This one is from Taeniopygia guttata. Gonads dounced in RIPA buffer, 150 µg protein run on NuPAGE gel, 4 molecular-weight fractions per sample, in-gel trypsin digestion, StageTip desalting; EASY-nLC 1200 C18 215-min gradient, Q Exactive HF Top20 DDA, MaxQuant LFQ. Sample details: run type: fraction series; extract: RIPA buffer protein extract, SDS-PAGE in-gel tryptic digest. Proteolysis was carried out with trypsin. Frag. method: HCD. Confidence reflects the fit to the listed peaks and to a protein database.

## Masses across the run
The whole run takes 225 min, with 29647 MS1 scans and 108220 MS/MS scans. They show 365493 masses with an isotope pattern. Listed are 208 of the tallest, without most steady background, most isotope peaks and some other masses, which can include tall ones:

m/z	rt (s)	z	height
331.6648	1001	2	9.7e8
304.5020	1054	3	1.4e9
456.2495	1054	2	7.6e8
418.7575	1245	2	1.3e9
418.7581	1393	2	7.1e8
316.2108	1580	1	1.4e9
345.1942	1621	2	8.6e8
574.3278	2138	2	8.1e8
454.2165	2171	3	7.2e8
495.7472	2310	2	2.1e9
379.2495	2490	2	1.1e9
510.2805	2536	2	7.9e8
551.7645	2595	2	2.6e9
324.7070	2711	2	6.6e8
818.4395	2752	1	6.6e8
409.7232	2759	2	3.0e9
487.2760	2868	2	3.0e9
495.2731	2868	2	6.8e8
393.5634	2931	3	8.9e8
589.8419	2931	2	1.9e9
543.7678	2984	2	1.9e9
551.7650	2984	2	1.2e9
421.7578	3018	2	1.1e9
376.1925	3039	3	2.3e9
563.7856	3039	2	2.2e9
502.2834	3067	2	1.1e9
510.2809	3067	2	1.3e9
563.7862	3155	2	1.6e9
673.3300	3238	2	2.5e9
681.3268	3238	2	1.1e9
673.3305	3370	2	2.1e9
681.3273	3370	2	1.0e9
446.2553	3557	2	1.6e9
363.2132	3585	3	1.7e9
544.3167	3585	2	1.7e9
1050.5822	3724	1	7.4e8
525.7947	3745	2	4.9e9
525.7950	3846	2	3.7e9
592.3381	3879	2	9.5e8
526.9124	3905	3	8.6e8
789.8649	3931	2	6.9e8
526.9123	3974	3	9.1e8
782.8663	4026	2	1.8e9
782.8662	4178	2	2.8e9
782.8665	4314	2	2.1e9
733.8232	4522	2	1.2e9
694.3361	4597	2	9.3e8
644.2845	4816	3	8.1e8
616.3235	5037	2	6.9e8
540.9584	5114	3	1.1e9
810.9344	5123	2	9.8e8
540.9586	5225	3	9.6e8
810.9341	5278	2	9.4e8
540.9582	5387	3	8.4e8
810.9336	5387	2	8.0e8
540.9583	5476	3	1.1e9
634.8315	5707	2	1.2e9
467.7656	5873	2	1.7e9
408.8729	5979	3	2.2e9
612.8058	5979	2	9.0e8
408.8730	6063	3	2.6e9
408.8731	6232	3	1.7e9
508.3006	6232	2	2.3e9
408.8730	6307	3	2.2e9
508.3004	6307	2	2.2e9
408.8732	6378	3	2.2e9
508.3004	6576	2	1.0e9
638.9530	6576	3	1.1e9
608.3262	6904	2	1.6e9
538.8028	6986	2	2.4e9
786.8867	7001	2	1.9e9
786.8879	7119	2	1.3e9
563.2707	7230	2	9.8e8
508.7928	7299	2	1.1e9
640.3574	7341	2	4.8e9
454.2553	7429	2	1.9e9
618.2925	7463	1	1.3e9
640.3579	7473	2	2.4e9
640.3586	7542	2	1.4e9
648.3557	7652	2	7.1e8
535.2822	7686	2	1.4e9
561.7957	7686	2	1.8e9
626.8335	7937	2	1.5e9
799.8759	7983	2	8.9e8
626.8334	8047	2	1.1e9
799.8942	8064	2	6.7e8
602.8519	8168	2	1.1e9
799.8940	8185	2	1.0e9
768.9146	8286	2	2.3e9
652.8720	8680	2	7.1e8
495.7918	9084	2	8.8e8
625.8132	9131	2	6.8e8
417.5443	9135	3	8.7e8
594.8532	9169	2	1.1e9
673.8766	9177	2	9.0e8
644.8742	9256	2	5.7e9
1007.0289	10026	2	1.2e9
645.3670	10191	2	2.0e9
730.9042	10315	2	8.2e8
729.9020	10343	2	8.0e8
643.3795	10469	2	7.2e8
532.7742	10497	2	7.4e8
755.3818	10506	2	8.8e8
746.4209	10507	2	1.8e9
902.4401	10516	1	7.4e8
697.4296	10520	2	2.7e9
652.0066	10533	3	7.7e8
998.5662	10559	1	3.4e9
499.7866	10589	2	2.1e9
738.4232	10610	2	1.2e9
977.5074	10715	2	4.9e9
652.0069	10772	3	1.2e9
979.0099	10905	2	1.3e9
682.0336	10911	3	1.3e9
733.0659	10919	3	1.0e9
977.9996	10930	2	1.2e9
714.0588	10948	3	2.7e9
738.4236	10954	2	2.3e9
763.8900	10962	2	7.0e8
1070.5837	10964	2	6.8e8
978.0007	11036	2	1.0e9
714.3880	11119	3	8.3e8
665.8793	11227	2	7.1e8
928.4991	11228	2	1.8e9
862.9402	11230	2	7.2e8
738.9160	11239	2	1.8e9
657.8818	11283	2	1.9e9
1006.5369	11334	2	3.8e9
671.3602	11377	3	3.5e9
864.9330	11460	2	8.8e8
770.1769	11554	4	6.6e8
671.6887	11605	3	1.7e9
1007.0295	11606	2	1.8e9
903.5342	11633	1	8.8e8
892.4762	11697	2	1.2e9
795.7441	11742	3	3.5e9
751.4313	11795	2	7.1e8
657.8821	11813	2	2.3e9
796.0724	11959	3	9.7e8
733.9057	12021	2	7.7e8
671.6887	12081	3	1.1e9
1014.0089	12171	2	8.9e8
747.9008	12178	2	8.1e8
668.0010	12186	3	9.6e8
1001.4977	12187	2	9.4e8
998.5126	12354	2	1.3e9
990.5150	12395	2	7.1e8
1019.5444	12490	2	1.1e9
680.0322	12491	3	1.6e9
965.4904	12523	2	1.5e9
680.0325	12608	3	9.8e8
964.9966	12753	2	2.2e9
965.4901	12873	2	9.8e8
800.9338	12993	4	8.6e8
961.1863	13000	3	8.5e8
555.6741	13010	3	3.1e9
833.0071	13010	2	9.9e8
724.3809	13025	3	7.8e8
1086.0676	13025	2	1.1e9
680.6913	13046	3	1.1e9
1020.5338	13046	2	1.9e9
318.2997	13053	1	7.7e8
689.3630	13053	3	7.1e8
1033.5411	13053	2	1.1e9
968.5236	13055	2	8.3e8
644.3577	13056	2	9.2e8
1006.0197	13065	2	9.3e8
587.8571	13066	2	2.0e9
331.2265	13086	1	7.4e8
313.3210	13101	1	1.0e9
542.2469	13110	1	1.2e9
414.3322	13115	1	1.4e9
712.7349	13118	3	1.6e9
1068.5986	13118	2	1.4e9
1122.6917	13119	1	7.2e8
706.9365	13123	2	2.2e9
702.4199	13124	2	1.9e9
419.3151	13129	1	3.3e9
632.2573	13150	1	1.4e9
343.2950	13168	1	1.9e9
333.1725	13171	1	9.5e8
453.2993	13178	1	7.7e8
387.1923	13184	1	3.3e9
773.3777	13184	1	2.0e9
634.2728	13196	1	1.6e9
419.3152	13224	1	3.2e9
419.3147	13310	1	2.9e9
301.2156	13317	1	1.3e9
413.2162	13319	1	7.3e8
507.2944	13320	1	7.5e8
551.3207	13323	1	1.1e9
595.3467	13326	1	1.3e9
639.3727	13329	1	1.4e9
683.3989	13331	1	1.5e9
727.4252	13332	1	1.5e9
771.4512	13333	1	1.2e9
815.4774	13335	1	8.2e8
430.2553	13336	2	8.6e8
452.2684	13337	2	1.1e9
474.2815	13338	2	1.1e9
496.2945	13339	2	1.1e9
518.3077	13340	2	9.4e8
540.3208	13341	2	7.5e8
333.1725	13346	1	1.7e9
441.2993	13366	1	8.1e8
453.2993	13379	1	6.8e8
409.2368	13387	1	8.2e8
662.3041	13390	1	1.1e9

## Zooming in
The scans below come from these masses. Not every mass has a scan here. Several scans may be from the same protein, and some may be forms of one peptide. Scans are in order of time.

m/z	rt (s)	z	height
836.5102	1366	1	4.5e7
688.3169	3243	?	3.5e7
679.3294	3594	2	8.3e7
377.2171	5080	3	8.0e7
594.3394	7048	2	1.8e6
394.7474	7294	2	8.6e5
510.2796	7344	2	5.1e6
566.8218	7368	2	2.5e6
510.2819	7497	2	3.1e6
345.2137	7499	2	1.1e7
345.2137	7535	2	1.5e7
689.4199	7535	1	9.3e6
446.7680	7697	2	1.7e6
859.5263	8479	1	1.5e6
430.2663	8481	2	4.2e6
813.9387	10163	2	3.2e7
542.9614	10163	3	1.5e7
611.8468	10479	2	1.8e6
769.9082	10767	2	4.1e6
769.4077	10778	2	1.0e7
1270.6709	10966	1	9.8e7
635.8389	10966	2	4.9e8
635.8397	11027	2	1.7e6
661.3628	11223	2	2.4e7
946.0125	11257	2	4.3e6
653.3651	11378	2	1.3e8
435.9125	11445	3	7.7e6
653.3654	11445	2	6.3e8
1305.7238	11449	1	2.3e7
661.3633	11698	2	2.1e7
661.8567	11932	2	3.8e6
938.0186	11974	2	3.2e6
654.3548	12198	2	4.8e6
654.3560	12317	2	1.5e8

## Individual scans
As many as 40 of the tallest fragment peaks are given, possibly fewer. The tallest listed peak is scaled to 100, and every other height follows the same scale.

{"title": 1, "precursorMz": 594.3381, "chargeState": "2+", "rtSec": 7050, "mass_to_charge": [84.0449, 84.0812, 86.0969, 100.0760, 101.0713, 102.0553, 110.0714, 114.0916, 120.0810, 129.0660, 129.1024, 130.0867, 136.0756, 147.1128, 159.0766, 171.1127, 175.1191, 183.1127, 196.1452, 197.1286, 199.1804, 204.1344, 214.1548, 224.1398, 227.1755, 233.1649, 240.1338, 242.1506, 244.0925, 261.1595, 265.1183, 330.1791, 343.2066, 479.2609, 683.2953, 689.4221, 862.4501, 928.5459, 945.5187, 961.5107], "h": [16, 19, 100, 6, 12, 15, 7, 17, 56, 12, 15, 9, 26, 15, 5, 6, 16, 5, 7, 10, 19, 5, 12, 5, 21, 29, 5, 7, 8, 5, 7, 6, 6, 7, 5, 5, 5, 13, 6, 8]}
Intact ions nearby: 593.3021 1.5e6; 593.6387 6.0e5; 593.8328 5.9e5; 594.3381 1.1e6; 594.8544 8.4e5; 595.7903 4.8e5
Candidate: QLFDQLVAPR selected as M+1, doubtful, 20% / LQRAKEGAWK selected as M+1, doubtful, 5%
From: Mitochondrial ribosomal protein L41 (MRPL41, H0YWV2), if the peptide is right
Ion assignments (top candidate): 84.0449 -> Imm-Q-NH3 | 86.0969 -> Imm-L/I | 101.0713 -> a1 | 120.0810 -> Imm-F | 175.1191 -> y1 | 214.1548 -> a2 | 224.1398 -> b2-H2O | 242.1506 -> b2 | 343.2066 -> y3 | 945.5187 -> y8

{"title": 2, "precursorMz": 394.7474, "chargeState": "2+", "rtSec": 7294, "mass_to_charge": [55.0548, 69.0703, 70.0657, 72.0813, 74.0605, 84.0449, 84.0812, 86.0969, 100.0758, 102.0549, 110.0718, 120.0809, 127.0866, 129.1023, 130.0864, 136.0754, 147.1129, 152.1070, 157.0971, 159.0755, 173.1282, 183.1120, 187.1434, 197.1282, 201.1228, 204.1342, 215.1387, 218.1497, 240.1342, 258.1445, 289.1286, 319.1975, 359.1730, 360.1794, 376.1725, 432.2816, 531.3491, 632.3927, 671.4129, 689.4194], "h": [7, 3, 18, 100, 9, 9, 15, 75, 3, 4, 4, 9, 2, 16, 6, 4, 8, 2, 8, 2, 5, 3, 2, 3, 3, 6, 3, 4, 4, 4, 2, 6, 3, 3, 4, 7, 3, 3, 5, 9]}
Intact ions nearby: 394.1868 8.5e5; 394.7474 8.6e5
Candidate: VGTVLTAK, confident, 99%
From: Hemoglobin alpha, subunit A (HBAA, B5G3P7) (or a close relative)
Ion assignments: 72.0813 -> Imm-V | 74.0605 -> Imm-T | 84.0812 -> Imm-K-NH3 | 86.0969 -> Imm-L/I | 129.1023 -> a2 | 130.0864 -> y1-NH3 | 147.1129 -> y1 | 157.0971 -> b2 | 159.0755 -> int GT | 187.1434 -> int LT-CO | 197.1282 -> int LT-H2O | 201.1228 -> y2-NH3 | 215.1387 -> int LT | 218.1497 -> y2 | 240.1342 -> b3-H2O | 258.1445 -> b3 | 319.1975 -> y3 | 432.2816 -> y4 | 531.3491 -> y5 | 632.3927 -> y6 | 671.4129 -> y7-H2O | 689.4194 -> y7

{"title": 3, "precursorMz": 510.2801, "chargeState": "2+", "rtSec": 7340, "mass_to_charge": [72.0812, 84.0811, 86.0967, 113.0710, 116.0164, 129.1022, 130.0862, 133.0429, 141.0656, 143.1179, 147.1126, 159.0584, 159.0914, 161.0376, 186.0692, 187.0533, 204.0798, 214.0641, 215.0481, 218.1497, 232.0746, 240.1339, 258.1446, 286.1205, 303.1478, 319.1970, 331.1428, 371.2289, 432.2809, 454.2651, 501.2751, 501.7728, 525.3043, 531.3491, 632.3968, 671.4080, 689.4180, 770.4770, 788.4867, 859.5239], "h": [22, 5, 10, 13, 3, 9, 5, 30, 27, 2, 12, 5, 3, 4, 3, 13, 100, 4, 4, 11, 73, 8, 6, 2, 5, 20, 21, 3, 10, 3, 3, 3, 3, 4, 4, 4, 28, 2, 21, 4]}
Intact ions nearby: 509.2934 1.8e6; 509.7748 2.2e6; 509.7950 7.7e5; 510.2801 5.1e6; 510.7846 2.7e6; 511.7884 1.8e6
Against scan 2, this peptide measures about 231.07 Da heavier. Recurring here: that scan's y1, y2, y3, y4, y5, y6 and y7.
Candidate: C[Carbamidomethyl]AVGTVLTAK, confident, 99%
From: Hemoglobin alpha, subunit A (HBAA, B5G3P7) (or a close relative)
Ion assignments: 72.0812 -> Imm-V | 84.0811 -> Imm-K-NH3 | 86.0967 -> Imm-L/I | 129.1022 -> y1-H2O | 130.0862 -> y1-NH3 | 133.0429 -> a1 | 147.1126 -> y1 | 204.0798 -> a2 | 214.0641 -> b2-H2O | 218.1497 -> y2 | 232.0746 -> b2 | 240.1339 -> int VGT-H2O | 258.1446 -> int VGT | 303.1478 -> a3 | 319.1970 -> y3 | 331.1428 -> b3 | 371.2289 -> int GTVL | 432.2809 -> y4 | 501.2751 -> precursor-H2O++ | 501.7728 -> precursor-H2O++ iso1 | 531.3491 -> y5 | 632.3968 -> y6 | 671.4080 -> y7-H2O | 689.4180 -> y7 | 770.4770 -> y8-H2O | 788.4867 -> y8 | 859.5239 -> y9

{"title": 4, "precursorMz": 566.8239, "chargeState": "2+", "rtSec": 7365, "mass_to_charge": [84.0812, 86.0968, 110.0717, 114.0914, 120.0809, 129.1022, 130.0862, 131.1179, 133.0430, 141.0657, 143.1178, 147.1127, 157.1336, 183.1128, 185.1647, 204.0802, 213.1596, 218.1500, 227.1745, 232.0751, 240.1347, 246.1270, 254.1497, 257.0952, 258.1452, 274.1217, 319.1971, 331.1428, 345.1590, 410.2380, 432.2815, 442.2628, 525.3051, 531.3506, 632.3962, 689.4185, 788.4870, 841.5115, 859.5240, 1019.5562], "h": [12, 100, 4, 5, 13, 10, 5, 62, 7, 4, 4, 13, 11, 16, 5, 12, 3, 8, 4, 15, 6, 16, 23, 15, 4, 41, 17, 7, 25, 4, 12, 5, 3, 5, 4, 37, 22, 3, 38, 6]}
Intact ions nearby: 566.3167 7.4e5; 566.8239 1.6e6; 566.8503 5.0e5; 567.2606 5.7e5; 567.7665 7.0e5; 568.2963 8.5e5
Against scan 3, this peptide measures about 113.09 Da heavier. Recurring here: scan 3's y2, y3, y4, y5, y6, y7, y8 and y9. Moved by the same mass: that scan's b2 to 345.1590 (b3 here).
Candidate: LC[Carbamidomethyl]AVGTVLTAK, confident, 99%
From: Hemoglobin alpha, subunit A (HBAA, B5G3P7) (or a close relative)
Ion assignments: 84.0812 -> Imm-K-NH3 | 86.0968 -> Imm-L/I | 129.1022 -> y1-H2O | 130.0862 -> y1-NH3 | 133.0430 -> Imm-C(cam) | 147.1127 -> y1 | 185.1647 -> int VL-CO | 204.0802 -> int C[Carbamidomethyl]A-CO | 213.1596 -> int VL | 218.1500 -> y2 | 232.0751 -> int C[Carbamidomethyl]A | 240.1347 -> int VGT-H2O | 246.1270 -> a2 | 258.1452 -> int VGT | 274.1217 -> b2 | 319.1971 -> y3 | 331.1428 -> int C[Carbamidomethyl]AV | 345.1590 -> b3 | 432.2815 -> y4 | 531.3506 -> y5 | 632.3962 -> y6 | 689.4185 -> y7 | 788.4870 -> y8 | 841.5115 -> y9-H2O | 859.5240 -> y9 | 1019.5562 -> y10

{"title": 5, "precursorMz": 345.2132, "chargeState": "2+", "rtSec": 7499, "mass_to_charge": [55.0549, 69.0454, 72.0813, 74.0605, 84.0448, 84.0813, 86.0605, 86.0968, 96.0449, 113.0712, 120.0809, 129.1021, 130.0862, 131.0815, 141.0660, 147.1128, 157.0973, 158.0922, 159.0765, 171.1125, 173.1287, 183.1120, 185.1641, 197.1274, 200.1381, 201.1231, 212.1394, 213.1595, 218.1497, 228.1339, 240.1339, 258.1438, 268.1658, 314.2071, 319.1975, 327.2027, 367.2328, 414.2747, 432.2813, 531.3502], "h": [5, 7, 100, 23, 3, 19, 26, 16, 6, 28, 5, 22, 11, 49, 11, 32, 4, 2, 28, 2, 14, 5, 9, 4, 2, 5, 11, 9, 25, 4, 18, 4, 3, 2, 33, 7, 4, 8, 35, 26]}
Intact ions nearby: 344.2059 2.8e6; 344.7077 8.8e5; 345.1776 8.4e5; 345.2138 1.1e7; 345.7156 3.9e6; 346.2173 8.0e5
Compared with scan 2, the neutral mass is about 99.07 Da lighter. Shared peaks include that scan's y1, y2, y3, y4 and y5. Shifted by that mass: scan 2's b3 to 159.0765 (b2 here).
Candidate: GTVLTAK, confident, 99%
From: Hemoglobin alpha, subunit A (HBAA, B5G3P7) (or a close relative)
Ion assignments: 72.0813 -> Imm-V | 74.0605 -> Imm-T | 84.0813 -> Imm-K-NH3 | 86.0968 -> Imm-L/I | 129.1021 -> y1-H2O | 130.0862 -> y1-NH3 | 131.0815 -> a2 | 141.0660 -> b2-H2O | 147.1128 -> y1 | 159.0765 -> b2 | 185.1641 -> int VL-CO | 200.1381 -> y2-H2O | 201.1231 -> y2-NH3 | 213.1595 -> int VL | 218.1497 -> y2 | 240.1339 -> b3-H2O | 258.1438 -> b3 | 314.2071 -> int TVL | 319.1975 -> y3 | 414.2747 -> y4-H2O | 432.2813 -> y4 | 531.3502 -> y5

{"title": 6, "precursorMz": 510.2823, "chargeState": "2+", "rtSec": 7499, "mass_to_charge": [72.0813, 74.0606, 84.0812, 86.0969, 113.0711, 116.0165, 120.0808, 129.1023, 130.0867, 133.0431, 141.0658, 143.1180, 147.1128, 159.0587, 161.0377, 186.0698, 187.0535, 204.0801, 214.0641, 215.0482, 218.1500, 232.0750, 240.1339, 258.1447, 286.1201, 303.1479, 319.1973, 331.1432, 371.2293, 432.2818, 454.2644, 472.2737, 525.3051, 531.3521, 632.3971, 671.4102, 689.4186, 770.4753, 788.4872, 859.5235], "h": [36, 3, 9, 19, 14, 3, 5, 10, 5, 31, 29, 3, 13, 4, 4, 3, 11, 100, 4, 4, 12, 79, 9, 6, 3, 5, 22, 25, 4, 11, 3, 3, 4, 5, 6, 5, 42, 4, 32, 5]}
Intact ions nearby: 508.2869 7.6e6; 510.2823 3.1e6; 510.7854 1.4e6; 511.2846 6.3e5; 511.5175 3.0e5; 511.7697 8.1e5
The same precursor as scan 3, but 3 min later. Recurring here: that scan's y2, y3, y4, y5, y6, y7, y8 and y9.
Candidate: C[Carbamidomethyl]AVGTVLTAK, confident, 99%
From: Hemoglobin alpha, subunit A (HBAA, B5G3P7) (or a close relative)
Ion assignments: 72.0813 -> Imm-V | 74.0606 -> Imm-T | 84.0812 -> Imm-K-NH3 | 86.0969 -> Imm-L/I | 129.1023 -> y1-H2O | 130.0867 -> y1-NH3 | 133.0431 -> a1 | 147.1128 -> y1 | 204.0801 -> a2 | 214.0641 -> b2-H2O | 218.1500 -> y2 | 232.0750 -> b2 | 240.1339 -> int VGT-H2O | 258.1447 -> int VGT | 303.1479 -> a3 | 319.1973 -> y3 | 331.1432 -> b3 | 371.2293 -> int GTVL | 432.2818 -> y4 | 531.3521 -> y5 | 632.3971 -> y6 | 671.4102 -> y7-H2O | 689.4186 -> y7 | 770.4753 -> y8-H2O | 788.4872 -> y8 | 859.5235 -> y9

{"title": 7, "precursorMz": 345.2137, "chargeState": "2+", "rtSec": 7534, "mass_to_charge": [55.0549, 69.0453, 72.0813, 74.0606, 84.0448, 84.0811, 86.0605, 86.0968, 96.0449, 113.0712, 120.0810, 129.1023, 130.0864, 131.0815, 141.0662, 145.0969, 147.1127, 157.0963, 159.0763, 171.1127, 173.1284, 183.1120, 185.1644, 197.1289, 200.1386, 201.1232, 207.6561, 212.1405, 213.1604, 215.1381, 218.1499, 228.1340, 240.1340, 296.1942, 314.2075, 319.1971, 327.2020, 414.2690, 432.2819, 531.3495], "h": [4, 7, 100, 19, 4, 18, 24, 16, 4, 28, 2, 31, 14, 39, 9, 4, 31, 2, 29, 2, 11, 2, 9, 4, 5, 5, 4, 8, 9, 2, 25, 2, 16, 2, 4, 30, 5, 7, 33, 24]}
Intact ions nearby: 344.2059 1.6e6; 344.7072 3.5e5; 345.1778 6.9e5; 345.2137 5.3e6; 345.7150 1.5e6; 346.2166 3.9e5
The same precursor as scan 5. Shared peaks include scan 5's b2, y1, y2, y3, y4 and y5.
Candidate: GTVLTAK, confident, 99%
From: Hemoglobin alpha, subunit A (HBAA, B5G3P7) (or a close relative)
Ion assignments: 72.0813 -> Imm-V | 74.0606 -> Imm-T | 84.0811 -> Imm-K-NH3 | 86.0968 -> Imm-L/I | 129.1023 -> y1-H2O | 130.0864 -> y1-NH3 | 131.0815 -> a2 | 141.0662 -> b2-H2O | 147.1127 -> y1 | 159.0763 -> b2 | 185.1644 -> int VL-CO | 197.1289 -> int LT-H2O | 200.1386 -> y2-H2O | 201.1232 -> y2-NH3 | 213.1604 -> int VL | 215.1381 -> int LT | 218.1499 -> y2 | 240.1340 -> b3-H2O | 296.1942 -> int TVL-H2O | 314.2075 -> int TVL | 319.1971 -> y3 | 414.2690 -> y4-H2O | 432.2819 -> y4 | 531.3495 -> y5

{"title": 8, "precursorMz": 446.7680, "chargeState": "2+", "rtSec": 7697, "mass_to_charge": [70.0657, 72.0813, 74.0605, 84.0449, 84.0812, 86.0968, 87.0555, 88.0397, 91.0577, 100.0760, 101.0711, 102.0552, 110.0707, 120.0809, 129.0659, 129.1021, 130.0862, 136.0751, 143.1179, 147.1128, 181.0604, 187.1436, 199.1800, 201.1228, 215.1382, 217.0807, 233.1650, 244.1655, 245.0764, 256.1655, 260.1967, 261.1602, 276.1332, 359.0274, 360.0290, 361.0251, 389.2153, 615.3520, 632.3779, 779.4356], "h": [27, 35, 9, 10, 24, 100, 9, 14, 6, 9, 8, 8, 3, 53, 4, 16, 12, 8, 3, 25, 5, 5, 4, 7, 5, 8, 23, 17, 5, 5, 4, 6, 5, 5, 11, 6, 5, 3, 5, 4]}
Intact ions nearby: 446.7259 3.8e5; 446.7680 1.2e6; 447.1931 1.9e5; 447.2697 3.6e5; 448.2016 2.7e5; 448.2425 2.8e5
Candidate: LFQPFLK, leaning, 65%
Ion assignments: 70.0657 -> Imm-P | 84.0449 -> Imm-Q-NH3 | 84.0812 -> Imm-K-NH3 | 86.0968 -> Imm-L/I | 101.0711 -> Imm-Q | 120.0809 -> Imm-F | 129.1021 -> y1-H2O | 130.0862 -> y1-NH3 | 147.1128 -> y1 | 233.1650 -> a2 | 260.1967 -> y2 | 261.1602 -> b2 | 276.1332 -> int FQ | 389.2153 -> b3 | 615.3520 -> y5-NH3 | 632.3779 -> y5 | 779.4356 -> y6

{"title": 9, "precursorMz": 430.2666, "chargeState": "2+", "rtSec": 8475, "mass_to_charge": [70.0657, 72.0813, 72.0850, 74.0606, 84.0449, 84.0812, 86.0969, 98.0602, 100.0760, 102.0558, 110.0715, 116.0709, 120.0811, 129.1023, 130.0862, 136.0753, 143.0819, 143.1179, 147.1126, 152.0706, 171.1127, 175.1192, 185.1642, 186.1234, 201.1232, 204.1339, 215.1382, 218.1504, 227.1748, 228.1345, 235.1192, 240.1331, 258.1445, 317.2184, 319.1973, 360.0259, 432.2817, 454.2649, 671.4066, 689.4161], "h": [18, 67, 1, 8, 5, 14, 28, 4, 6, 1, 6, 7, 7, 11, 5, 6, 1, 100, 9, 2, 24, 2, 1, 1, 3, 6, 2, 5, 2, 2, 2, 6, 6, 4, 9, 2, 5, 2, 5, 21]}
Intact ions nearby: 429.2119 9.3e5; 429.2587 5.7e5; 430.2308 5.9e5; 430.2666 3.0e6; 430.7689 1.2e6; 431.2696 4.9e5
Relative to scan 2, this peptide measures about 71.04 Da heavier. Recurring here: that scan's y1, y2, y3, y4 and y7. Moved by the same mass: scan 2's b2 to 228.1345 (b3 here).
Candidate: AVGTVLTAK, confident, 99%
From: Hemoglobin alpha, subunit A (HBAA, B5G3P7) (or a close relative)
Ion assignments: 72.0813 -> Imm-V | 74.0606 -> Imm-T | 84.0812 -> Imm-K-NH3 | 86.0969 -> Imm-L/I | 129.1023 -> y1-H2O | 130.0862 -> y1-NH3 | 143.1179 -> a2 | 147.1126 -> y1 | 171.1127 -> b2 | 201.1232 -> y2-NH3 | 215.1382 -> int LT | 218.1504 -> y2 | 228.1345 -> b3 | 240.1331 -> int VGT-H2O | 258.1445 -> int VGT | 319.1973 -> y3 | 432.2817 -> y4 | 671.4066 -> y7-H2O | 689.4161 -> y7

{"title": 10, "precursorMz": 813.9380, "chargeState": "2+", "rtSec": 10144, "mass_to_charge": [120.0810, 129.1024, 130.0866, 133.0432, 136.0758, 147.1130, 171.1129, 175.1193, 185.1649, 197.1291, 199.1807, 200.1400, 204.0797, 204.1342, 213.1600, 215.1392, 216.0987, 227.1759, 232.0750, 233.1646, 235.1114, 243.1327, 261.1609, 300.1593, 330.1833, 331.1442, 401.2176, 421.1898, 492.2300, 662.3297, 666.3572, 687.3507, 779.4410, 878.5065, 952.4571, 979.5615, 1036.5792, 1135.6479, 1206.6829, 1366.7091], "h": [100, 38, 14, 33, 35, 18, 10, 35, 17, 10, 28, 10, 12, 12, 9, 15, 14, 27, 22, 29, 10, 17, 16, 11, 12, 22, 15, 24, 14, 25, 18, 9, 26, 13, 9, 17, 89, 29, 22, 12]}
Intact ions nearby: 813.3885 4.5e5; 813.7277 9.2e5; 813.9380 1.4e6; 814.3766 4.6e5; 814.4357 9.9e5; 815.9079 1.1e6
Candidate: FLC[Carbamidomethyl]AVGTVLTAK[Formyl]YR, fairly confident, 85%
From: Hemoglobin alpha, subunit A (HBAA, B5G3P7) (or a close relative)
Ion assignments: 120.0810 -> Imm-F | 133.0432 -> Imm-C(cam) | 136.0758 -> Imm-Y | 171.1129 -> int AV | 175.1193 -> y1 | 185.1649 -> int VL-CO | 197.1291 -> int LT-H2O | 204.0797 -> int C[Carbamidomethyl]A-CO | 213.1600 -> int VL | 215.1392 -> int LT | 232.0750 -> int C[Carbamidomethyl]A | 233.1646 -> a2 | 261.1609 -> b2 | 331.1442 -> int C[Carbamidomethyl]AV | 421.1898 -> b3 | 492.2300 -> b4 | 666.3572 -> y5 | 779.4410 -> y6 | 878.5065 -> y7 | 979.5615 -> y8 | 1036.5792 -> y9 | 1135.6479 -> y10 | 1206.6829 -> y11 | 1366.7091 -> y12

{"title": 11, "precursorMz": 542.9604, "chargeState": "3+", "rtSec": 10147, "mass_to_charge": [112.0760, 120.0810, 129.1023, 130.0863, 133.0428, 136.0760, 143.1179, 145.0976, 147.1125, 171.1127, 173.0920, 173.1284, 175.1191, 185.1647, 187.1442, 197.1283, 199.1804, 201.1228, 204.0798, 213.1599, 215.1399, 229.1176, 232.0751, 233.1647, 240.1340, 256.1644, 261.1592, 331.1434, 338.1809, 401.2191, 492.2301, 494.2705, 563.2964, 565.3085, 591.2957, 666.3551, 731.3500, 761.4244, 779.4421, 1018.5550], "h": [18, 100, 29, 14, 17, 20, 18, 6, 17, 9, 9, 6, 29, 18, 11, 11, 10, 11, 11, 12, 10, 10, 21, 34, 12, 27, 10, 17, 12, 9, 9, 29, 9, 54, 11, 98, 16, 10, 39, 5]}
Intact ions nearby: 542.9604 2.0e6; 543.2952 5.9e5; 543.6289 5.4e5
The same neutral mass as scan 10, at another charge and at about the same time. Recurring here: scan 10's b2, b4, y1, y5 and y6.
Candidate: FLC[Carbamidomethyl]AVGTVLTAK[Formyl]YR, fairly confident, 90%
From: Hemoglobin alpha, subunit A (HBAA, B5G3P7) (or a close relative)
Ion assignments: 120.0810 -> Imm-F | 133.0428 -> Imm-C(cam) | 136.0760 -> Imm-Y | 143.1179 -> int AV-CO | 145.0976 -> int TA-CO | 171.1127 -> int AV | 173.0920 -> int TA | 173.1284 -> int TV-CO | 175.1191 -> y1 | 185.1647 -> int VL-CO | 187.1442 -> int LT-CO | 197.1283 -> int LT-H2O | 201.1228 -> int TV | 204.0798 -> int C[Carbamidomethyl]A-CO | 213.1599 -> int VL | 215.1399 -> int LT | 232.0751 -> int C[Carbamidomethyl]A | 233.1647 -> a2 | 261.1592 -> b2 | 331.1434 -> int C[Carbamidomethyl]AV | 338.1809 -> y2 | 492.2301 -> b4 | 494.2705 -> y3 | 563.2964 -> a5 | 565.3085 -> y4 | 591.2957 -> b5 | 666.3551 -> y5 | 731.3500 -> b7-H2O | 761.4244 -> y6-H2O | 779.4421 -> y6 | 1018.5550 -> y9-H2O

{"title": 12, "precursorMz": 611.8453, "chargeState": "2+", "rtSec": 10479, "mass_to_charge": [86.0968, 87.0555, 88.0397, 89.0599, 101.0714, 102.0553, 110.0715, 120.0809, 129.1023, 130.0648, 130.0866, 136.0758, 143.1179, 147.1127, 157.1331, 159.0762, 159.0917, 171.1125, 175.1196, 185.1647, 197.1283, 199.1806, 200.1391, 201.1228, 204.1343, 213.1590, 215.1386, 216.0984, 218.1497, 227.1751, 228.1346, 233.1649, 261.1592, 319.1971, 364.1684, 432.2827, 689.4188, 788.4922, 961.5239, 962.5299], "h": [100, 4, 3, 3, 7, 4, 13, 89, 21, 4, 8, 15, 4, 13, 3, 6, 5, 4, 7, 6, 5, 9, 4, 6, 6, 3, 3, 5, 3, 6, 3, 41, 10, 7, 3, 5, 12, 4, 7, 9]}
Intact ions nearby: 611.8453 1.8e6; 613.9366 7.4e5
Against scan 4, this peptide measures about 90.04 Da heavier. Recurring here: that scan's y1, y2, y3, y4, y7 and y8. Shifted by that mass: scan 4's b2 to 364.1684 (b3 here).
Candidate: FLCAVGTVLTAK, confident, 99%
From: Hemoglobin alpha, subunit A (HBAA, B5G3P7) (or a close relative)
Ion assignments: 86.0968 -> Imm-L/I | 120.0809 -> Imm-F | 129.1023 -> y1-H2O | 130.0866 -> y1-NH3 | 143.1179 -> int AV-CO | 147.1127 -> y1 | 159.0762 -> int GT | 171.1125 -> int AV | 185.1647 -> int VL-CO | 197.1283 -> int LT-H2O | 200.1391 -> y2-H2O | 201.1228 -> y2-NH3 | 213.1590 -> int VL | 215.1386 -> int LT | 218.1497 -> y2 | 228.1346 -> int AVG | 233.1649 -> a2 | 261.1592 -> b2 | 319.1971 -> y3 | 364.1684 -> b3 | 432.2827 -> y4 | 689.4188 -> y7 | 788.4922 -> y8 | 962.5299 -> y10

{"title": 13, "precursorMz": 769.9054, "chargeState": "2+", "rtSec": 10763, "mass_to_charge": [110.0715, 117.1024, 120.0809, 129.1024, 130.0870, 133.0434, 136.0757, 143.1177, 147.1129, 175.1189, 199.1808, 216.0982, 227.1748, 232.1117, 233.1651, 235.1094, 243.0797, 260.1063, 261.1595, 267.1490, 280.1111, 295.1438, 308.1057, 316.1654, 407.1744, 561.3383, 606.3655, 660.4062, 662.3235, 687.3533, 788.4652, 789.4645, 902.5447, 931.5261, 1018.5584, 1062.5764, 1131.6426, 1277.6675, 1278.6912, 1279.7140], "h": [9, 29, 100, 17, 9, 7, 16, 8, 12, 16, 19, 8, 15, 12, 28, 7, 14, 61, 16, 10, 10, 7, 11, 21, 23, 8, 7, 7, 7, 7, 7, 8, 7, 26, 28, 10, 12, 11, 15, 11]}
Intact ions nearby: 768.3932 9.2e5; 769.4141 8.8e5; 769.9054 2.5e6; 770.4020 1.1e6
Candidate: VC[Carbamidomethyl]FISPEVAQFIK selected as M+1, confident, 99%
From: SUMO peptidase family member, NEDD8 specific (SENP8, A0A674HI00)
Ion assignments: 120.0809 -> Imm-F | 129.1024 -> y1-H2O | 130.0870 -> y1-NH3 | 133.0434 -> Imm-C(cam) | 147.1129 -> y1 | 232.1117 -> a2 | 233.1651 -> int FI-CO | 260.1063 -> b2 | 261.1595 -> int FI | 280.1111 -> int C[Carbamidomethyl]F-CO | 308.1057 -> int C[Carbamidomethyl]F | 407.1744 -> b3 | 606.3655 -> y5 | 931.5261 -> y8 | 1018.5584 -> y9 | 1131.6426 -> y10

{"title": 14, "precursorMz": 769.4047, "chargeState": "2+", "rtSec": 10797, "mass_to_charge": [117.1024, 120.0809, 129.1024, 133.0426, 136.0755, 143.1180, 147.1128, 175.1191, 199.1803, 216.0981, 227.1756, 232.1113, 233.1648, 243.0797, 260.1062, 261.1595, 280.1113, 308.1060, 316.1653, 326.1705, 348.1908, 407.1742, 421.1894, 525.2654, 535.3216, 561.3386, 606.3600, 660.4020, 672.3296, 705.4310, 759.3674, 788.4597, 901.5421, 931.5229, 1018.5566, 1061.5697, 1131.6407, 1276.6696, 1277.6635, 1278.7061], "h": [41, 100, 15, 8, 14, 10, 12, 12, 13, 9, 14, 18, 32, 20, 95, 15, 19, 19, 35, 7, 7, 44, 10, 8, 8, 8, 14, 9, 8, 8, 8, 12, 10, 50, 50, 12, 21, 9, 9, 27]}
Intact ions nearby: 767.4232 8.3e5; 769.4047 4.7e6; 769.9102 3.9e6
Candidate: VC[Carbamidomethyl]FISPEVAQFIK, confident, 99%
From: SUMO peptidase family member, NEDD8 specific (SENP8, A0A674HI00)
Ion assignments: 120.0809 -> Imm-F | 129.1024 -> y1-H2O | 133.0426 -> Imm-C(cam) | 147.1128 -> y1 | 232.1113 -> a2 | 233.1648 -> int FI-CO | 260.1062 -> b2 | 261.1595 -> int FI | 280.1113 -> int C[Carbamidomethyl]F-CO | 308.1060 -> int C[Carbamidomethyl]F | 326.1705 -> int PEV | 348.1908 -> int FIS | 407.1742 -> b3 | 421.1894 -> int C[Carbamidomethyl]FI | 525.2654 -> int PEVAQ | 535.3216 -> y4 | 606.3600 -> y5 | 672.3296 -> int PEVAQF | 705.4310 -> y6 | 931.5229 -> y8 | 1018.5566 -> y9 | 1131.6407 -> y10 | 1278.7061 -> y11

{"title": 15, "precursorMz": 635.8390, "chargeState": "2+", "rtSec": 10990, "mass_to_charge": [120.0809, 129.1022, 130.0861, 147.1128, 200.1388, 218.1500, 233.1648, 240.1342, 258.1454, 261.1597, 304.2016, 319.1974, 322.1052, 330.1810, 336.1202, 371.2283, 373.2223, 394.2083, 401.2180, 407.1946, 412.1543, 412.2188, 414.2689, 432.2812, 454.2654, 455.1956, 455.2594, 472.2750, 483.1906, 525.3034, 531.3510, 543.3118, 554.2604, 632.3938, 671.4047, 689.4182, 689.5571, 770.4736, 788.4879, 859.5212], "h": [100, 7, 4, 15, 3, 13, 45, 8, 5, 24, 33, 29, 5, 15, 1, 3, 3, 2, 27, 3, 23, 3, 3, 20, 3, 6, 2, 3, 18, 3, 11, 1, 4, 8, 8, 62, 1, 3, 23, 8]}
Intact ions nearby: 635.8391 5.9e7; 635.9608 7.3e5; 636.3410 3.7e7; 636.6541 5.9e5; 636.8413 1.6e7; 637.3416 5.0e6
Against scan 12, this peptide measures about 47.99 Da heavier. Shared peaks include that scan's b2, y1, y2, y3, y4, y7 and y8. Shifted by that mass: scan 12's b3 to 412.1543.
Candidate: FLC[Trioxidation]AVGTVLTAK, fairly confident, 90%
From: Hemoglobin alpha, subunit A (HBAA, B5G3P7) (or a close relative)
Ion assignments: 120.0809 -> Imm-F | 129.1022 -> y1-H2O | 130.0861 -> y1-NH3 | 147.1128 -> y1 | 200.1388 -> y2-H2O | 218.1500 -> y2 | 233.1648 -> a2 | 240.1342 -> int VGT-H2O | 258.1454 -> int VGT | 261.1597 -> b2 | 319.1974 -> y3 | 322.1052 -> int C[Trioxidation]AV | 336.1202 -> int LC[Trioxidation]A | 371.2283 -> int GTVL | 412.1543 -> b3 | 414.2689 -> y4-H2O | 432.2812 -> y4 | 455.1956 -> a4 | 483.1906 -> b4 | 531.3510 -> y5 | 632.3938 -> y6 | 671.4047 -> y7-H2O | 689.4182 -> y7 | 770.4736 -> y8-H2O | 788.4879 -> y8 | 859.5212 -> y9

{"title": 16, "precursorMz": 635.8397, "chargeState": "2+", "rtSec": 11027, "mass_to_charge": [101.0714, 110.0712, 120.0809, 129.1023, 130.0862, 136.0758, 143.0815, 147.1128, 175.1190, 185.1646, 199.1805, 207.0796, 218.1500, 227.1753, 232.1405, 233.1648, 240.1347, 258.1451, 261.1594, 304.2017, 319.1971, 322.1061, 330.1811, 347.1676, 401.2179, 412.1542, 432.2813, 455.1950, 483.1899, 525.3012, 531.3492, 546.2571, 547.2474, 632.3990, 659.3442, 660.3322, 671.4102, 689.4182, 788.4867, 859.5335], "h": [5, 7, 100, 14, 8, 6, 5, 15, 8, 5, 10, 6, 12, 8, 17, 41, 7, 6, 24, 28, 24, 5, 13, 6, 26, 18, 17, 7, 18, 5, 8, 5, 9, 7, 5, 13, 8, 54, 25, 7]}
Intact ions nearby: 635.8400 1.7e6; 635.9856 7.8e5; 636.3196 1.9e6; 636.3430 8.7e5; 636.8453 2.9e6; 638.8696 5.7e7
Same precursor as scan 15. Shared peaks include that scan's y1, y2, y3, y4, y5, y6, y7 and y8.
Candidate: FLC[Trioxidation]AVGTVLTAK, fairly confident, 90%
From: Hemoglobin alpha, subunit A (HBAA, B5G3P7) (or a close relative)
Ion assignments: 120.0809 -> Imm-F | 129.1023 -> y1-H2O | 130.0862 -> y1-NH3 | 147.1128 -> y1 | 218.1500 -> y2 | 233.1648 -> a2 | 240.1347 -> int VGT-H2O | 258.1451 -> int VGT | 261.1594 -> b2 | 319.1971 -> y3 | 322.1061 -> int C[Trioxidation]AV | 412.1542 -> b3 | 432.2813 -> y4 | 455.1950 -> a4 | 483.1899 -> b4 | 531.3492 -> y5 | 632.3990 -> y6 | 671.4102 -> y7-H2O | 689.4182 -> y7 | 788.4867 -> y8

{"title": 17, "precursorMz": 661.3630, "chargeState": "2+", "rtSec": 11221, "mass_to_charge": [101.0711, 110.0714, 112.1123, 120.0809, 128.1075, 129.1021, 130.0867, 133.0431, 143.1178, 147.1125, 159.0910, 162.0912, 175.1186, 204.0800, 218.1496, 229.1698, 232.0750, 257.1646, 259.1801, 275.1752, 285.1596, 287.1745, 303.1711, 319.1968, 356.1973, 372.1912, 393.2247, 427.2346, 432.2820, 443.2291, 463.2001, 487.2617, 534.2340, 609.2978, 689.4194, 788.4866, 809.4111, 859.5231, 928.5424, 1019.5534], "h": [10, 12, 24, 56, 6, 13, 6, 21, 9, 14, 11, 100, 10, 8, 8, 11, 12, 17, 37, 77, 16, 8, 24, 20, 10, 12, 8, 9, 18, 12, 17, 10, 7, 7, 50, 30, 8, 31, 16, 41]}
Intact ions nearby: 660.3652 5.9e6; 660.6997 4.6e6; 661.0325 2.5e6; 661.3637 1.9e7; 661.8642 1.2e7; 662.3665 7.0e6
Relative to scan 12, this peptide measures about 99.04 Da heavier. Recurring here: that scan's y1, y2, y3, y4, y7 and y8. Shifted by that mass: scan 12's b3 to 463.2001.
Candidate: [Acetyl]-FLC[Carbamidomethyl]AVGTVLTAK, leaning, 80%
From: Hemoglobin alpha, subunit A (HBAA, B5G3P7) (or a close relative), if the peptide is right
Ion assignments: 120.0809 -> Imm-F | 129.1021 -> y1-H2O | 130.0867 -> y1-NH3 | 133.0431 -> Imm-C(cam) | 147.1125 -> y1 | 162.0912 -> a1 | 204.0800 -> int C[Carbamidomethyl]A-CO | 218.1496 -> y2 | 232.0750 -> int C[Carbamidomethyl]A | 275.1752 -> a2 | 285.1596 -> b2-H2O | 303.1711 -> b2 | 319.1968 -> y3 | 432.2820 -> y4 | 463.2001 -> b3 | 534.2340 -> b4 | 689.4194 -> y7 | 788.4866 -> y8 | 859.5231 -> y9 | 1019.5534 -> y10

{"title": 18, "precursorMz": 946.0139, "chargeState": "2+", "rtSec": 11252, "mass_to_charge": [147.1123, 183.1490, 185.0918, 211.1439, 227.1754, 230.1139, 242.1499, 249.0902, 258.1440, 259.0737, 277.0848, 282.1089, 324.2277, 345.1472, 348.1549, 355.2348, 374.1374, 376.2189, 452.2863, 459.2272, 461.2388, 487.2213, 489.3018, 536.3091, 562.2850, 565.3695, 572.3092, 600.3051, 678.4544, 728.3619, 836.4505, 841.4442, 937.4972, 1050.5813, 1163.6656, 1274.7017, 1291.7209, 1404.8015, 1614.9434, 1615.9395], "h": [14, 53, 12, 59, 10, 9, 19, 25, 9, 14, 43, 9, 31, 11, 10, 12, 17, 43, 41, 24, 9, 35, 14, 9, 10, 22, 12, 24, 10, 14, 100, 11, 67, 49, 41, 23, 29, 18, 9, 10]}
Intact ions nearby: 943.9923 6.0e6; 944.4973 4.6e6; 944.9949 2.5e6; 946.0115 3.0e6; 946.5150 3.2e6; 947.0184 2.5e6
Candidate: M[Oxidation]EPLLQLLTPSYITQK, confident, 99%
From: SUMO peptidase family member, NEDD8 specific (SENP8, A0A674HI00)
Ion assignments: 147.1123 -> y1 | 183.1490 -> int PL-CO | 185.0918 -> int PS | 211.1439 -> int PL | 227.1754 -> int LL | 230.1139 -> int TQ | 242.1499 -> int LQ | 249.0902 -> a2 | 258.1440 -> y2-NH3 | 259.0737 -> b2-H2O | 277.0848 -> b2 | 324.2277 -> int PLL | 348.1549 -> int PSY | 355.2348 -> int LLQ | 374.1374 -> b3 | 376.2189 -> y3 | 452.2863 -> int PLLQ | 459.2272 -> a4 | 461.2388 -> int PSYI | 487.2213 -> b4 | 489.3018 -> y4 | 536.3091 -> b5-CH4SO | 562.2850 -> int PSYIT | 565.3695 -> int PLLQL | 572.3092 -> a5 | 600.3051 -> b5 | 678.4544 -> int PLLQLL | 728.3619 -> b6 | 836.4505 -> y7 | 841.4442 -> b7 | 937.4972 -> y8 | 1050.5813 -> y9 | 1163.6656 -> y10 | 1274.7017 -> y11-NH3 | 1291.7209 -> y11 | 1404.8015 -> y12 | 1614.9434 -> y14 | 1615.9395 -> y14 iso1

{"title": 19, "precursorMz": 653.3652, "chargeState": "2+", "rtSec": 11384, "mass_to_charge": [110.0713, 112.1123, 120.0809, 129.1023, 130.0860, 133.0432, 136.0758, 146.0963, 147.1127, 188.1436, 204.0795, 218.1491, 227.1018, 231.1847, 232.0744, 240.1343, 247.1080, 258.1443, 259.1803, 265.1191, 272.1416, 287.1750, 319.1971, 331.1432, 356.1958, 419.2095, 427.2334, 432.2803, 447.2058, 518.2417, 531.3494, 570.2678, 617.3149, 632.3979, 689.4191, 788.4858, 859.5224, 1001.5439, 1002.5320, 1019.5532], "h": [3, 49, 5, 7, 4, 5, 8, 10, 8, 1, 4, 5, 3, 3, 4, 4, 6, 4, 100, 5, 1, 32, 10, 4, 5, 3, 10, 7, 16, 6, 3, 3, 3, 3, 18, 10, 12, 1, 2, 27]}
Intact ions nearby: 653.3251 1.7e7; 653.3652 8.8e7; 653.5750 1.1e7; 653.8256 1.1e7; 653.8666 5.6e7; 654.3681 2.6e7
Against scan 12, this peptide measures about 83.04 Da heavier. Shared peaks include that scan's y1, y2, y3, y4, y7 and y8. Moved by the same mass: scan 12's b3 to 447.2058.
Candidate: [Delta:H(2)C(2)]-FLC[Carbamidomethyl]AVGTVLTAK, leaning, 80%
From: Hemoglobin alpha, subunit A (HBAA, B5G3P7) (or a close relative), if the peptide is right
Ion assignments: 120.0809 -> Imm-F | 129.1023 -> y1-H2O | 130.0860 -> y1-NH3 | 133.0432 -> Imm-C(cam) | 146.0963 -> a1 | 147.1127 -> y1 | 204.0795 -> int C[Carbamidomethyl]A-CO | 218.1491 -> y2 | 232.0744 -> int C[Carbamidomethyl]A | 240.1343 -> int VGT-H2O | 258.1443 -> int VGT | 259.1803 -> a2 | 287.1750 -> b2 | 319.1971 -> y3 | 331.1432 -> int C[Carbamidomethyl]AV | 419.2095 -> a3 | 432.2803 -> y4 | 447.2058 -> b3 | 518.2417 -> b4 | 531.3494 -> y5 | 617.3149 -> b5 | 632.3979 -> y6 | 689.4191 -> y7 | 788.4858 -> y8 | 859.5224 -> y9 | 1001.5439 -> y10-H2O | 1002.5320 -> y10-NH3 | 1019.5532 -> y10

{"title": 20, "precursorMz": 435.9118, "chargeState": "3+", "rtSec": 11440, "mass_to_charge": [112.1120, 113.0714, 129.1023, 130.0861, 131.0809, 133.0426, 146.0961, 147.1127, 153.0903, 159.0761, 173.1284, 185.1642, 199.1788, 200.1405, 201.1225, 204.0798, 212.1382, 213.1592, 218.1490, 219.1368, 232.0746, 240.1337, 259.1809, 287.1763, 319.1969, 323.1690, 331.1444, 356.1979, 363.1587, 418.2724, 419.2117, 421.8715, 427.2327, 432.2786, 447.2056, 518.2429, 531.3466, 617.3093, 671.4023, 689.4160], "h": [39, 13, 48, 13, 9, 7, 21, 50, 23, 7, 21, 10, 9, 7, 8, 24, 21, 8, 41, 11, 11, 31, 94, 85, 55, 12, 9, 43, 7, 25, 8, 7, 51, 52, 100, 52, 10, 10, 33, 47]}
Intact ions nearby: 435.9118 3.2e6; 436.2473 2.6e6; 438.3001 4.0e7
Compared with scan 12, this peptide measures about 83.04 Da heavier. Recurring here: scan 12's y1, y2, y3, y4 and y7. Moved by the same mass: that scan's b3 to 447.2056.
Candidate: [Delta:H(2)C(2)]-FLC[Carbamidomethyl]AVGTVLTAK, fairly confident, 90%
From: Hemoglobin alpha, subunit A (HBAA, B5G3P7) (or a close relative)
Ion assignments: 129.1023 -> y1-H2O | 130.0861 -> y1-NH3 | 131.0809 -> int GT-CO | 133.0426 -> Imm-C(cam) | 146.0961 -> a1 | 147.1127 -> y1 | 159.0761 -> int GT | 185.1642 -> int VL-CO | 200.1405 -> y2-H2O | 201.1225 -> y2-NH3 | 204.0798 -> int C[Carbamidomethyl]A-CO | 213.1592 -> int VL | 218.1490 -> y2 | 232.0746 -> int C[Carbamidomethyl]A | 259.1809 -> a2 | 287.1763 -> b2 | 319.1969 -> y3 | 331.1444 -> int C[Carbamidomethyl]AV | 419.2117 -> a3 | 432.2786 -> y4 | 447.2056 -> b3 | 518.2429 -> b4 | 531.3466 -> y5 | 617.3093 -> b5 | 671.4023 -> y7-H2O | 689.4160 -> y7

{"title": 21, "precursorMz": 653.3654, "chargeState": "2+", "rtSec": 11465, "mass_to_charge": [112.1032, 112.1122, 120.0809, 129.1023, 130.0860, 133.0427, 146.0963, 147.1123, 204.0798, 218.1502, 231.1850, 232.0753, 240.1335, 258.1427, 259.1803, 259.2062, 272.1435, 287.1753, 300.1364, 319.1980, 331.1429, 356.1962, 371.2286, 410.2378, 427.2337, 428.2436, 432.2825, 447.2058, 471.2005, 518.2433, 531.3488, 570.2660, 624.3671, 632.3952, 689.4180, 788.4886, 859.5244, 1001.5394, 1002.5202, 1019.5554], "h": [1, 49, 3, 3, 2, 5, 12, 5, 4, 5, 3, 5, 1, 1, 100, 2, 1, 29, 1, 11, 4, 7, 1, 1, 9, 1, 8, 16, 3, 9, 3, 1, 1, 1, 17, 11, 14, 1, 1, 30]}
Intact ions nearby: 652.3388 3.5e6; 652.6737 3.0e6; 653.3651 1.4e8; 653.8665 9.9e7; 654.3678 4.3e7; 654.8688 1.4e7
The same neutral mass as scan 20, in a different charge state and at about the same time. Recurring here: scan 20's b3, b4, y1, y2, y3, y4, y5 and y7.
Candidate: [Delta:H(2)C(2)]-FLC[Carbamidomethyl]AVGTVLTAK, fairly confident, 85%
From: Hemoglobin alpha, subunit A (HBAA, B5G3P7) (or a close relative)
Ion assignments: 120.0809 -> Imm-F | 129.1023 -> y1-H2O | 130.0860 -> y1-NH3 | 133.0427 -> Imm-C(cam) | 146.0963 -> a1 | 147.1123 -> y1 | 204.0798 -> int C[Carbamidomethyl]A-CO | 218.1502 -> y2 | 232.0753 -> int C[Carbamidomethyl]A | 240.1335 -> int VGT-H2O | 258.1427 -> int VGT | 259.1803 -> a2 | 287.1753 -> b2 | 319.1980 -> y3 | 331.1429 -> int C[Carbamidomethyl]AV | 371.2286 -> int GTVL | 432.2825 -> y4 | 447.2058 -> b3 | 518.2433 -> b4 | 531.3488 -> y5 | 632.3952 -> y6 | 689.4180 -> y7 | 788.4886 -> y8 | 859.5244 -> y9 | 1001.5394 -> y10-H2O | 1002.5202 -> y10-NH3 | 1019.5554 -> y10

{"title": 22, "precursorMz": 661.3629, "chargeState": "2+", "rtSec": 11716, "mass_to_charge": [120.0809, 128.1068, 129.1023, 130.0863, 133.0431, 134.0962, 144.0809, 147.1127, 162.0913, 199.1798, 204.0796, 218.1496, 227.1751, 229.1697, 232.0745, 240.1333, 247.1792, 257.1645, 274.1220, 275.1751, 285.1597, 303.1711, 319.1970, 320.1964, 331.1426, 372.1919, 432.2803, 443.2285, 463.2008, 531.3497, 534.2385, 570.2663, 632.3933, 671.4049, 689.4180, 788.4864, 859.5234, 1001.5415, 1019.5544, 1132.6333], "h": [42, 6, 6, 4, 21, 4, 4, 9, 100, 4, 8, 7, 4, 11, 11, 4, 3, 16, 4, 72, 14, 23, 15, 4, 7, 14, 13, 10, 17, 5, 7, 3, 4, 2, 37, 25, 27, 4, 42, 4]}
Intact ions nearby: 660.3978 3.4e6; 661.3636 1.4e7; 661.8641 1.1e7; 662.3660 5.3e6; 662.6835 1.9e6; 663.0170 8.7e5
Against scan 12, the neutral mass is about 99.04 Da heavier. The peaks in common include scan 12's y1, y2, y3, y4, y7 and y8. Shifted by that mass: scan 12's b3 to 463.2008.
Candidate: [Acetyl]-FLC[Carbamidomethyl]AVGTVLTAK, fairly confident, 85%
From: Hemoglobin alpha, subunit A (HBAA, B5G3P7) (or a close relative)
Ion assignments: 120.0809 -> Imm-F | 129.1023 -> y1-H2O | 130.0863 -> y1-NH3 | 133.0431 -> Imm-C(cam) | 147.1127 -> y1 | 162.0913 -> a1 | 204.0796 -> int C[Carbamidomethyl]A-CO | 218.1496 -> y2 | 232.0745 -> int C[Carbamidomethyl]A | 274.1220 -> int LC[Carbamidomethyl] | 275.1751 -> a2 | 285.1597 -> b2-H2O | 303.1711 -> b2 | 319.1970 -> y3 | 331.1426 -> int C[Carbamidomethyl]AV | 432.2803 -> y4 | 463.2008 -> b3 | 531.3497 -> y5 | 534.2385 -> b4 | 632.3933 -> y6 | 671.4049 -> y7-H2O | 689.4180 -> y7 | 788.4864 -> y8 | 859.5234 -> y9 | 1001.5415 -> y10-H2O | 1019.5544 -> y10 | 1132.6333 -> y11

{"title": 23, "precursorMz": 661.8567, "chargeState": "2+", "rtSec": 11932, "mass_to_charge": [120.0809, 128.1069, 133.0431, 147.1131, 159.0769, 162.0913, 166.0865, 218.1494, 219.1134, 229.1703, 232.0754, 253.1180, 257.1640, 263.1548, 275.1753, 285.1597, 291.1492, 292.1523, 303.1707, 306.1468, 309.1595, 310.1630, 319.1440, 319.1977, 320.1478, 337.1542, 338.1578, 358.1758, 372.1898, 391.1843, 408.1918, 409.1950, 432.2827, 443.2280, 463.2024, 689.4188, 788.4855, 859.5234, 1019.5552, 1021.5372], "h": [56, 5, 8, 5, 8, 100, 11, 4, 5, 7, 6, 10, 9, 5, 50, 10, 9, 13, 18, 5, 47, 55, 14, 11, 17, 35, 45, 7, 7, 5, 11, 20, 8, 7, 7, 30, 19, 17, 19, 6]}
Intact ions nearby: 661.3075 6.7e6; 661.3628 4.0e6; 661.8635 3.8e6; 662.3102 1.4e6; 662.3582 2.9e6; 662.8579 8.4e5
Relative to scan 12, this peptide measures about 100.02 Da heavier. Shared peaks include scan 12's y1, y2, y3, y4, y7 and y8.
Candidate: [Carbamyl]-FLC[Carbamidomethyl]AVGTVLTAK, fairly confident, 85%
From: Hemoglobin alpha, subunit A (HBAA, B5G3P7) (or a close relative)
Ion assignments: 120.0809 -> Imm-F | 133.0431 -> Imm-C(cam) | 147.1131 -> y1 | 218.1494 -> y2 | 319.1977 -> y3 | 432.2827 -> y4 | 689.4188 -> y7 | 788.4855 -> y8 | 859.5234 -> y9 | 1019.5552 -> y10

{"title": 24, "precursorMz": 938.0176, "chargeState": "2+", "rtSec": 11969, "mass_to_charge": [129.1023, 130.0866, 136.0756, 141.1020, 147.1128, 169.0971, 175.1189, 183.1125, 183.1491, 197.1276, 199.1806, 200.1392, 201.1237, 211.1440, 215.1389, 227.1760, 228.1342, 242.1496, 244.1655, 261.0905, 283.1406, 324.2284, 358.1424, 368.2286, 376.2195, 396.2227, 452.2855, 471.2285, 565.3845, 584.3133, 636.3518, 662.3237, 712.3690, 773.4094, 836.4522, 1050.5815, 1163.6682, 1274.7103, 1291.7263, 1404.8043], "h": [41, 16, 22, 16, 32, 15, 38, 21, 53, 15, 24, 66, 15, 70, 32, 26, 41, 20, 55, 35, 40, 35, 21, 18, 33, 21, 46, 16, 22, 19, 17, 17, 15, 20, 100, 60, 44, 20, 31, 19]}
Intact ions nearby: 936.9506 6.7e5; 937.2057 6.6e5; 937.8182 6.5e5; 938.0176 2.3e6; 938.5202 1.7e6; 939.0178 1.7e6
Relative to scan 18, the neutral mass is about 15.99 Da lighter. The peaks in common include that scan's y1, y3, y7, y9, y10, y11 and y12. Moved by the same mass: scan 18's b2 to 261.0905, b3 to 358.1424, b4 to 471.2285, b5 to 584.3133, b6 to 712.3690.
Candidate: MEPLLQLLTPSYITQK, confident, 99%
From: SUMO peptidase family member, NEDD8 specific (SENP8, A0A674HI00)
Ion assignments: 129.1023 -> y1-H2O | 130.0866 -> y1-NH3 | 136.0756 -> Imm-Y | 147.1128 -> y1 | 261.0905 -> b2 | 324.2284 -> int PLL | 358.1424 -> b3 | 376.2195 -> y3 | 452.2855 -> int PLLQ | 471.2285 -> b4 | 584.3133 -> b5 | 712.3690 -> b6 | 836.4522 -> y7 | 1050.5815 -> y9 | 1163.6682 -> y10 | 1274.7103 -> y11-NH3 | 1291.7263 -> y11 | 1404.8043 -> y12

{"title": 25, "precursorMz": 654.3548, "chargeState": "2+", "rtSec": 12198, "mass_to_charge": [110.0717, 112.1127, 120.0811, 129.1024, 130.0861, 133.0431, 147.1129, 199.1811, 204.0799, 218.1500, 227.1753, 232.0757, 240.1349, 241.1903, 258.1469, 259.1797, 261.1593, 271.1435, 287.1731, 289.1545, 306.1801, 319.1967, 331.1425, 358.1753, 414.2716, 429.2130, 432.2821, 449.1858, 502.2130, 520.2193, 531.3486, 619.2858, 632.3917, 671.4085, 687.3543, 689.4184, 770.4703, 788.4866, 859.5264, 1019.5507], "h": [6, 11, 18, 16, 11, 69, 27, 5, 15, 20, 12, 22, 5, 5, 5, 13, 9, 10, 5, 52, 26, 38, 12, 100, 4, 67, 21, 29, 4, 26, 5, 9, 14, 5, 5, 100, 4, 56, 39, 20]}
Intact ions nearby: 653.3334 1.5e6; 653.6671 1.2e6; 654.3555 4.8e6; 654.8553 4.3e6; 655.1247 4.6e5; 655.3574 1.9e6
Relative to scan 12, the neutral mass is about 85.02 Da heavier. The peaks in common include that scan's y1, y2, y3, y4, y7 and y8. Moved by the same mass: scan 12's b3 to 449.1858.
Candidate: [Formyl]-FLC[Carbamidomethyl]AVGTVLTAK, fairly confident, 85%
From: Hemoglobin alpha, subunit A (HBAA, B5G3P7) (or a close relative)
Ion assignments: 120.0811 -> Imm-F | 129.1024 -> y1-H2O | 130.0861 -> y1-NH3 | 133.0431 -> Imm-C(cam) | 147.1129 -> y1 | 204.0799 -> int C[Carbamidomethyl]A-CO | 218.1500 -> y2 | 232.0757 -> int C[Carbamidomethyl]A | 240.1349 -> int VGT-H2O | 258.1469 -> int VGT | 261.1593 -> a2 | 271.1435 -> b2-H2O | 289.1545 -> b2 | 319.1967 -> y3 | 331.1425 -> int C[Carbamidomethyl]AV | 414.2716 -> y4-H2O | 432.2821 -> y4 | 449.1858 -> b3 | 502.2130 -> b4-H2O | 520.2193 -> b4 | 531.3486 -> y5 | 619.2858 -> b5 | 632.3917 -> y6 | 671.4085 -> y7-H2O | 689.4184 -> y7 | 770.4703 -> y8-H2O | 788.4866 -> y8 | 859.5264 -> y9 | 1019.5507 -> y10

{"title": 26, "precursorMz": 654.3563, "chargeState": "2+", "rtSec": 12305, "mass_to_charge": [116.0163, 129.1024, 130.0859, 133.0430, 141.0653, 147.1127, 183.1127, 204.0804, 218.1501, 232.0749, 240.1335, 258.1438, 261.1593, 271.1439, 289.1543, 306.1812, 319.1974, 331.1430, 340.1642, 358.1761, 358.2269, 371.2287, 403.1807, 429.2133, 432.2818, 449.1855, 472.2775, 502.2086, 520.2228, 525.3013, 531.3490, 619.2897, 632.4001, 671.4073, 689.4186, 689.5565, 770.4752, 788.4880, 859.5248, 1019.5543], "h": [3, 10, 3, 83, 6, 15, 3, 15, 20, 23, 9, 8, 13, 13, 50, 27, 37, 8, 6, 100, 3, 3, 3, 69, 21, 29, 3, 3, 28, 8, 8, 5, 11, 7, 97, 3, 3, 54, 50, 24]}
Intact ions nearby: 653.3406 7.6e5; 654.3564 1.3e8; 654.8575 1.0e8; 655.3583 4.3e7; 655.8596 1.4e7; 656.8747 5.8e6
The same precursor as scan 25, but 2 min later. Recurring here: that scan's y3, y4, y5, y6, y7, y8, y9 and y10.
Candidate: [Formyl]-FLC[Carbamidomethyl]AVGTVLTAK, leaning, 80%
From: Hemoglobin alpha, subunit A (HBAA, B5G3P7) (or a close relative), if the peptide is right
Ion assignments: 129.1024 -> y1-H2O | 130.0859 -> y1-NH3 | 133.0430 -> Imm-C(cam) | 147.1127 -> y1 | 204.0804 -> int C[Carbamidomethyl]A-CO | 218.1501 -> y2 | 232.0749 -> int C[Carbamidomethyl]A | 240.1335 -> int VGT-H2O | 258.1438 -> int VGT | 261.1593 -> a2 | 271.1439 -> b2-H2O | 289.1543 -> b2 | 319.1974 -> y3 | 331.1430 -> int C[Carbamidomethyl]AV | 371.2287 -> int GTVL | 432.2818 -> y4 | 449.1855 -> b3 | 502.2086 -> b4-H2O | 520.2228 -> b4 | 531.3490 -> y5 | 619.2897 -> b5 | 632.4001 -> y6 | 671.4073 -> y7-H2O | 689.4186 -> y7 | 770.4752 -> y8-H2O | 788.4880 -> y8 | 859.5248 -> y9 | 1019.5543 -> y10

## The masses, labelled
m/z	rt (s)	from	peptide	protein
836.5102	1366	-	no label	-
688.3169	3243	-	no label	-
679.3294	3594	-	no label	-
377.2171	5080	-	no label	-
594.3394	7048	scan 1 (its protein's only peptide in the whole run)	QLFDQLVAPR selected as M+1 (only a guess)	MRPL41, if the peptide is right (rests on one peptide)
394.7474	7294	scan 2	VGTVLTAK	HBAA (or a close relative)
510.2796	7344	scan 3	C[Carbamidomethyl]AVGTVLTAK	HBAA (or a close relative)
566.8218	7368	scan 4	LC[Carbamidomethyl]AVGTVLTAK	HBAA (or a close relative)
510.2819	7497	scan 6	C[Carbamidomethyl]AVGTVLTAK	HBAA (or a close relative)
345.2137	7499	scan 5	GTVLTAK	HBAA (or a close relative)
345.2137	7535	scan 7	GTVLTAK	HBAA (or a close relative)
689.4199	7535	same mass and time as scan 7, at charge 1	GTVLTAK	HBAA (or a close relative)
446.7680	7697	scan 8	LFQPFLK (uncertain)	-
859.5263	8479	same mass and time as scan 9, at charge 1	AVGTVLTAK	HBAA (or a close relative)
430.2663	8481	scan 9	AVGTVLTAK	HBAA (or a close relative)
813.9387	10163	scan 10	FLC[Carbamidomethyl]AVGTVLTAK[Formyl]YR	HBAA (or a close relative)
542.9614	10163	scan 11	FLC[Carbamidomethyl]AVGTVLTAK[Formyl]YR	HBAA (or a close relative)
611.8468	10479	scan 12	FLCAVGTVLTAK	HBAA (or a close relative)
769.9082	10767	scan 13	VC[Carbamidomethyl]FISPEVAQFIK selected as M+1	SENP8
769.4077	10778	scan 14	VC[Carbamidomethyl]FISPEVAQFIK	SENP8
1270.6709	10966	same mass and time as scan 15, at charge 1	FLC[Trioxidation]AVGTVLTAK	HBAA (or a close relative)
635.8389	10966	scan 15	FLC[Trioxidation]AVGTVLTAK	HBAA (or a close relative)
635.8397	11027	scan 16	FLC[Trioxidation]AVGTVLTAK	HBAA (or a close relative)
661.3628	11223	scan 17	[Acetyl]-FLC[Carbamidomethyl]AVGTVLTAK (uncertain)	HBAA (or a close relative), if the peptide is right
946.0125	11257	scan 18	M[Oxidation]EPLLQLLTPSYITQK	SENP8
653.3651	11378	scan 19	[Delta:H(2)C(2)]-FLC[Carbamidomethyl]AVGTVLTAK (uncertain)	HBAA (or a close relative), if the peptide is right
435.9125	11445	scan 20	[Delta:H(2)C(2)]-FLC[Carbamidomethyl]AVGTVLTAK	HBAA (or a close relative)
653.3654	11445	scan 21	[Delta:H(2)C(2)]-FLC[Carbamidomethyl]AVGTVLTAK	HBAA (or a close relative)
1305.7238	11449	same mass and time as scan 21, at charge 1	[Delta:H(2)C(2)]-FLC[Carbamidomethyl]AVGTVLTAK	HBAA (or a close relative)
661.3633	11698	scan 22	[Acetyl]-FLC[Carbamidomethyl]AVGTVLTAK	HBAA (or a close relative)
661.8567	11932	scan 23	[Carbamyl]-FLC[Carbamidomethyl]AVGTVLTAK	HBAA (or a close relative)
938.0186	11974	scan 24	MEPLLQLLTPSYITQK	SENP8
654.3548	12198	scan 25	[Formyl]-FLC[Carbamidomethyl]AVGTVLTAK	HBAA (or a close relative)
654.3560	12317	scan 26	[Formyl]-FLC[Carbamidomethyl]AVGTVLTAK (uncertain)	HBAA (or a close relative), if the peptide is right

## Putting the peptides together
- Scans 2, 3, 4, 5, 6, 7, 9, 10, 11, 12, 15, 16, 20, 21, 22, 23 and 25: 7 peptides of Hemoglobin alpha, subunit A (HBAA, B5G3P7). These scans cover residues 129-142 of its 142 residues. Scans 17, 19 and 26 may belong here too.
- Scans 13, 14, 18 and 24: 2 peptides of SUMO peptidase family member, NEDD8 specific (SENP8, A0A674HI00). These scans cover residues 115-127 and 247-262 of its 276 residues.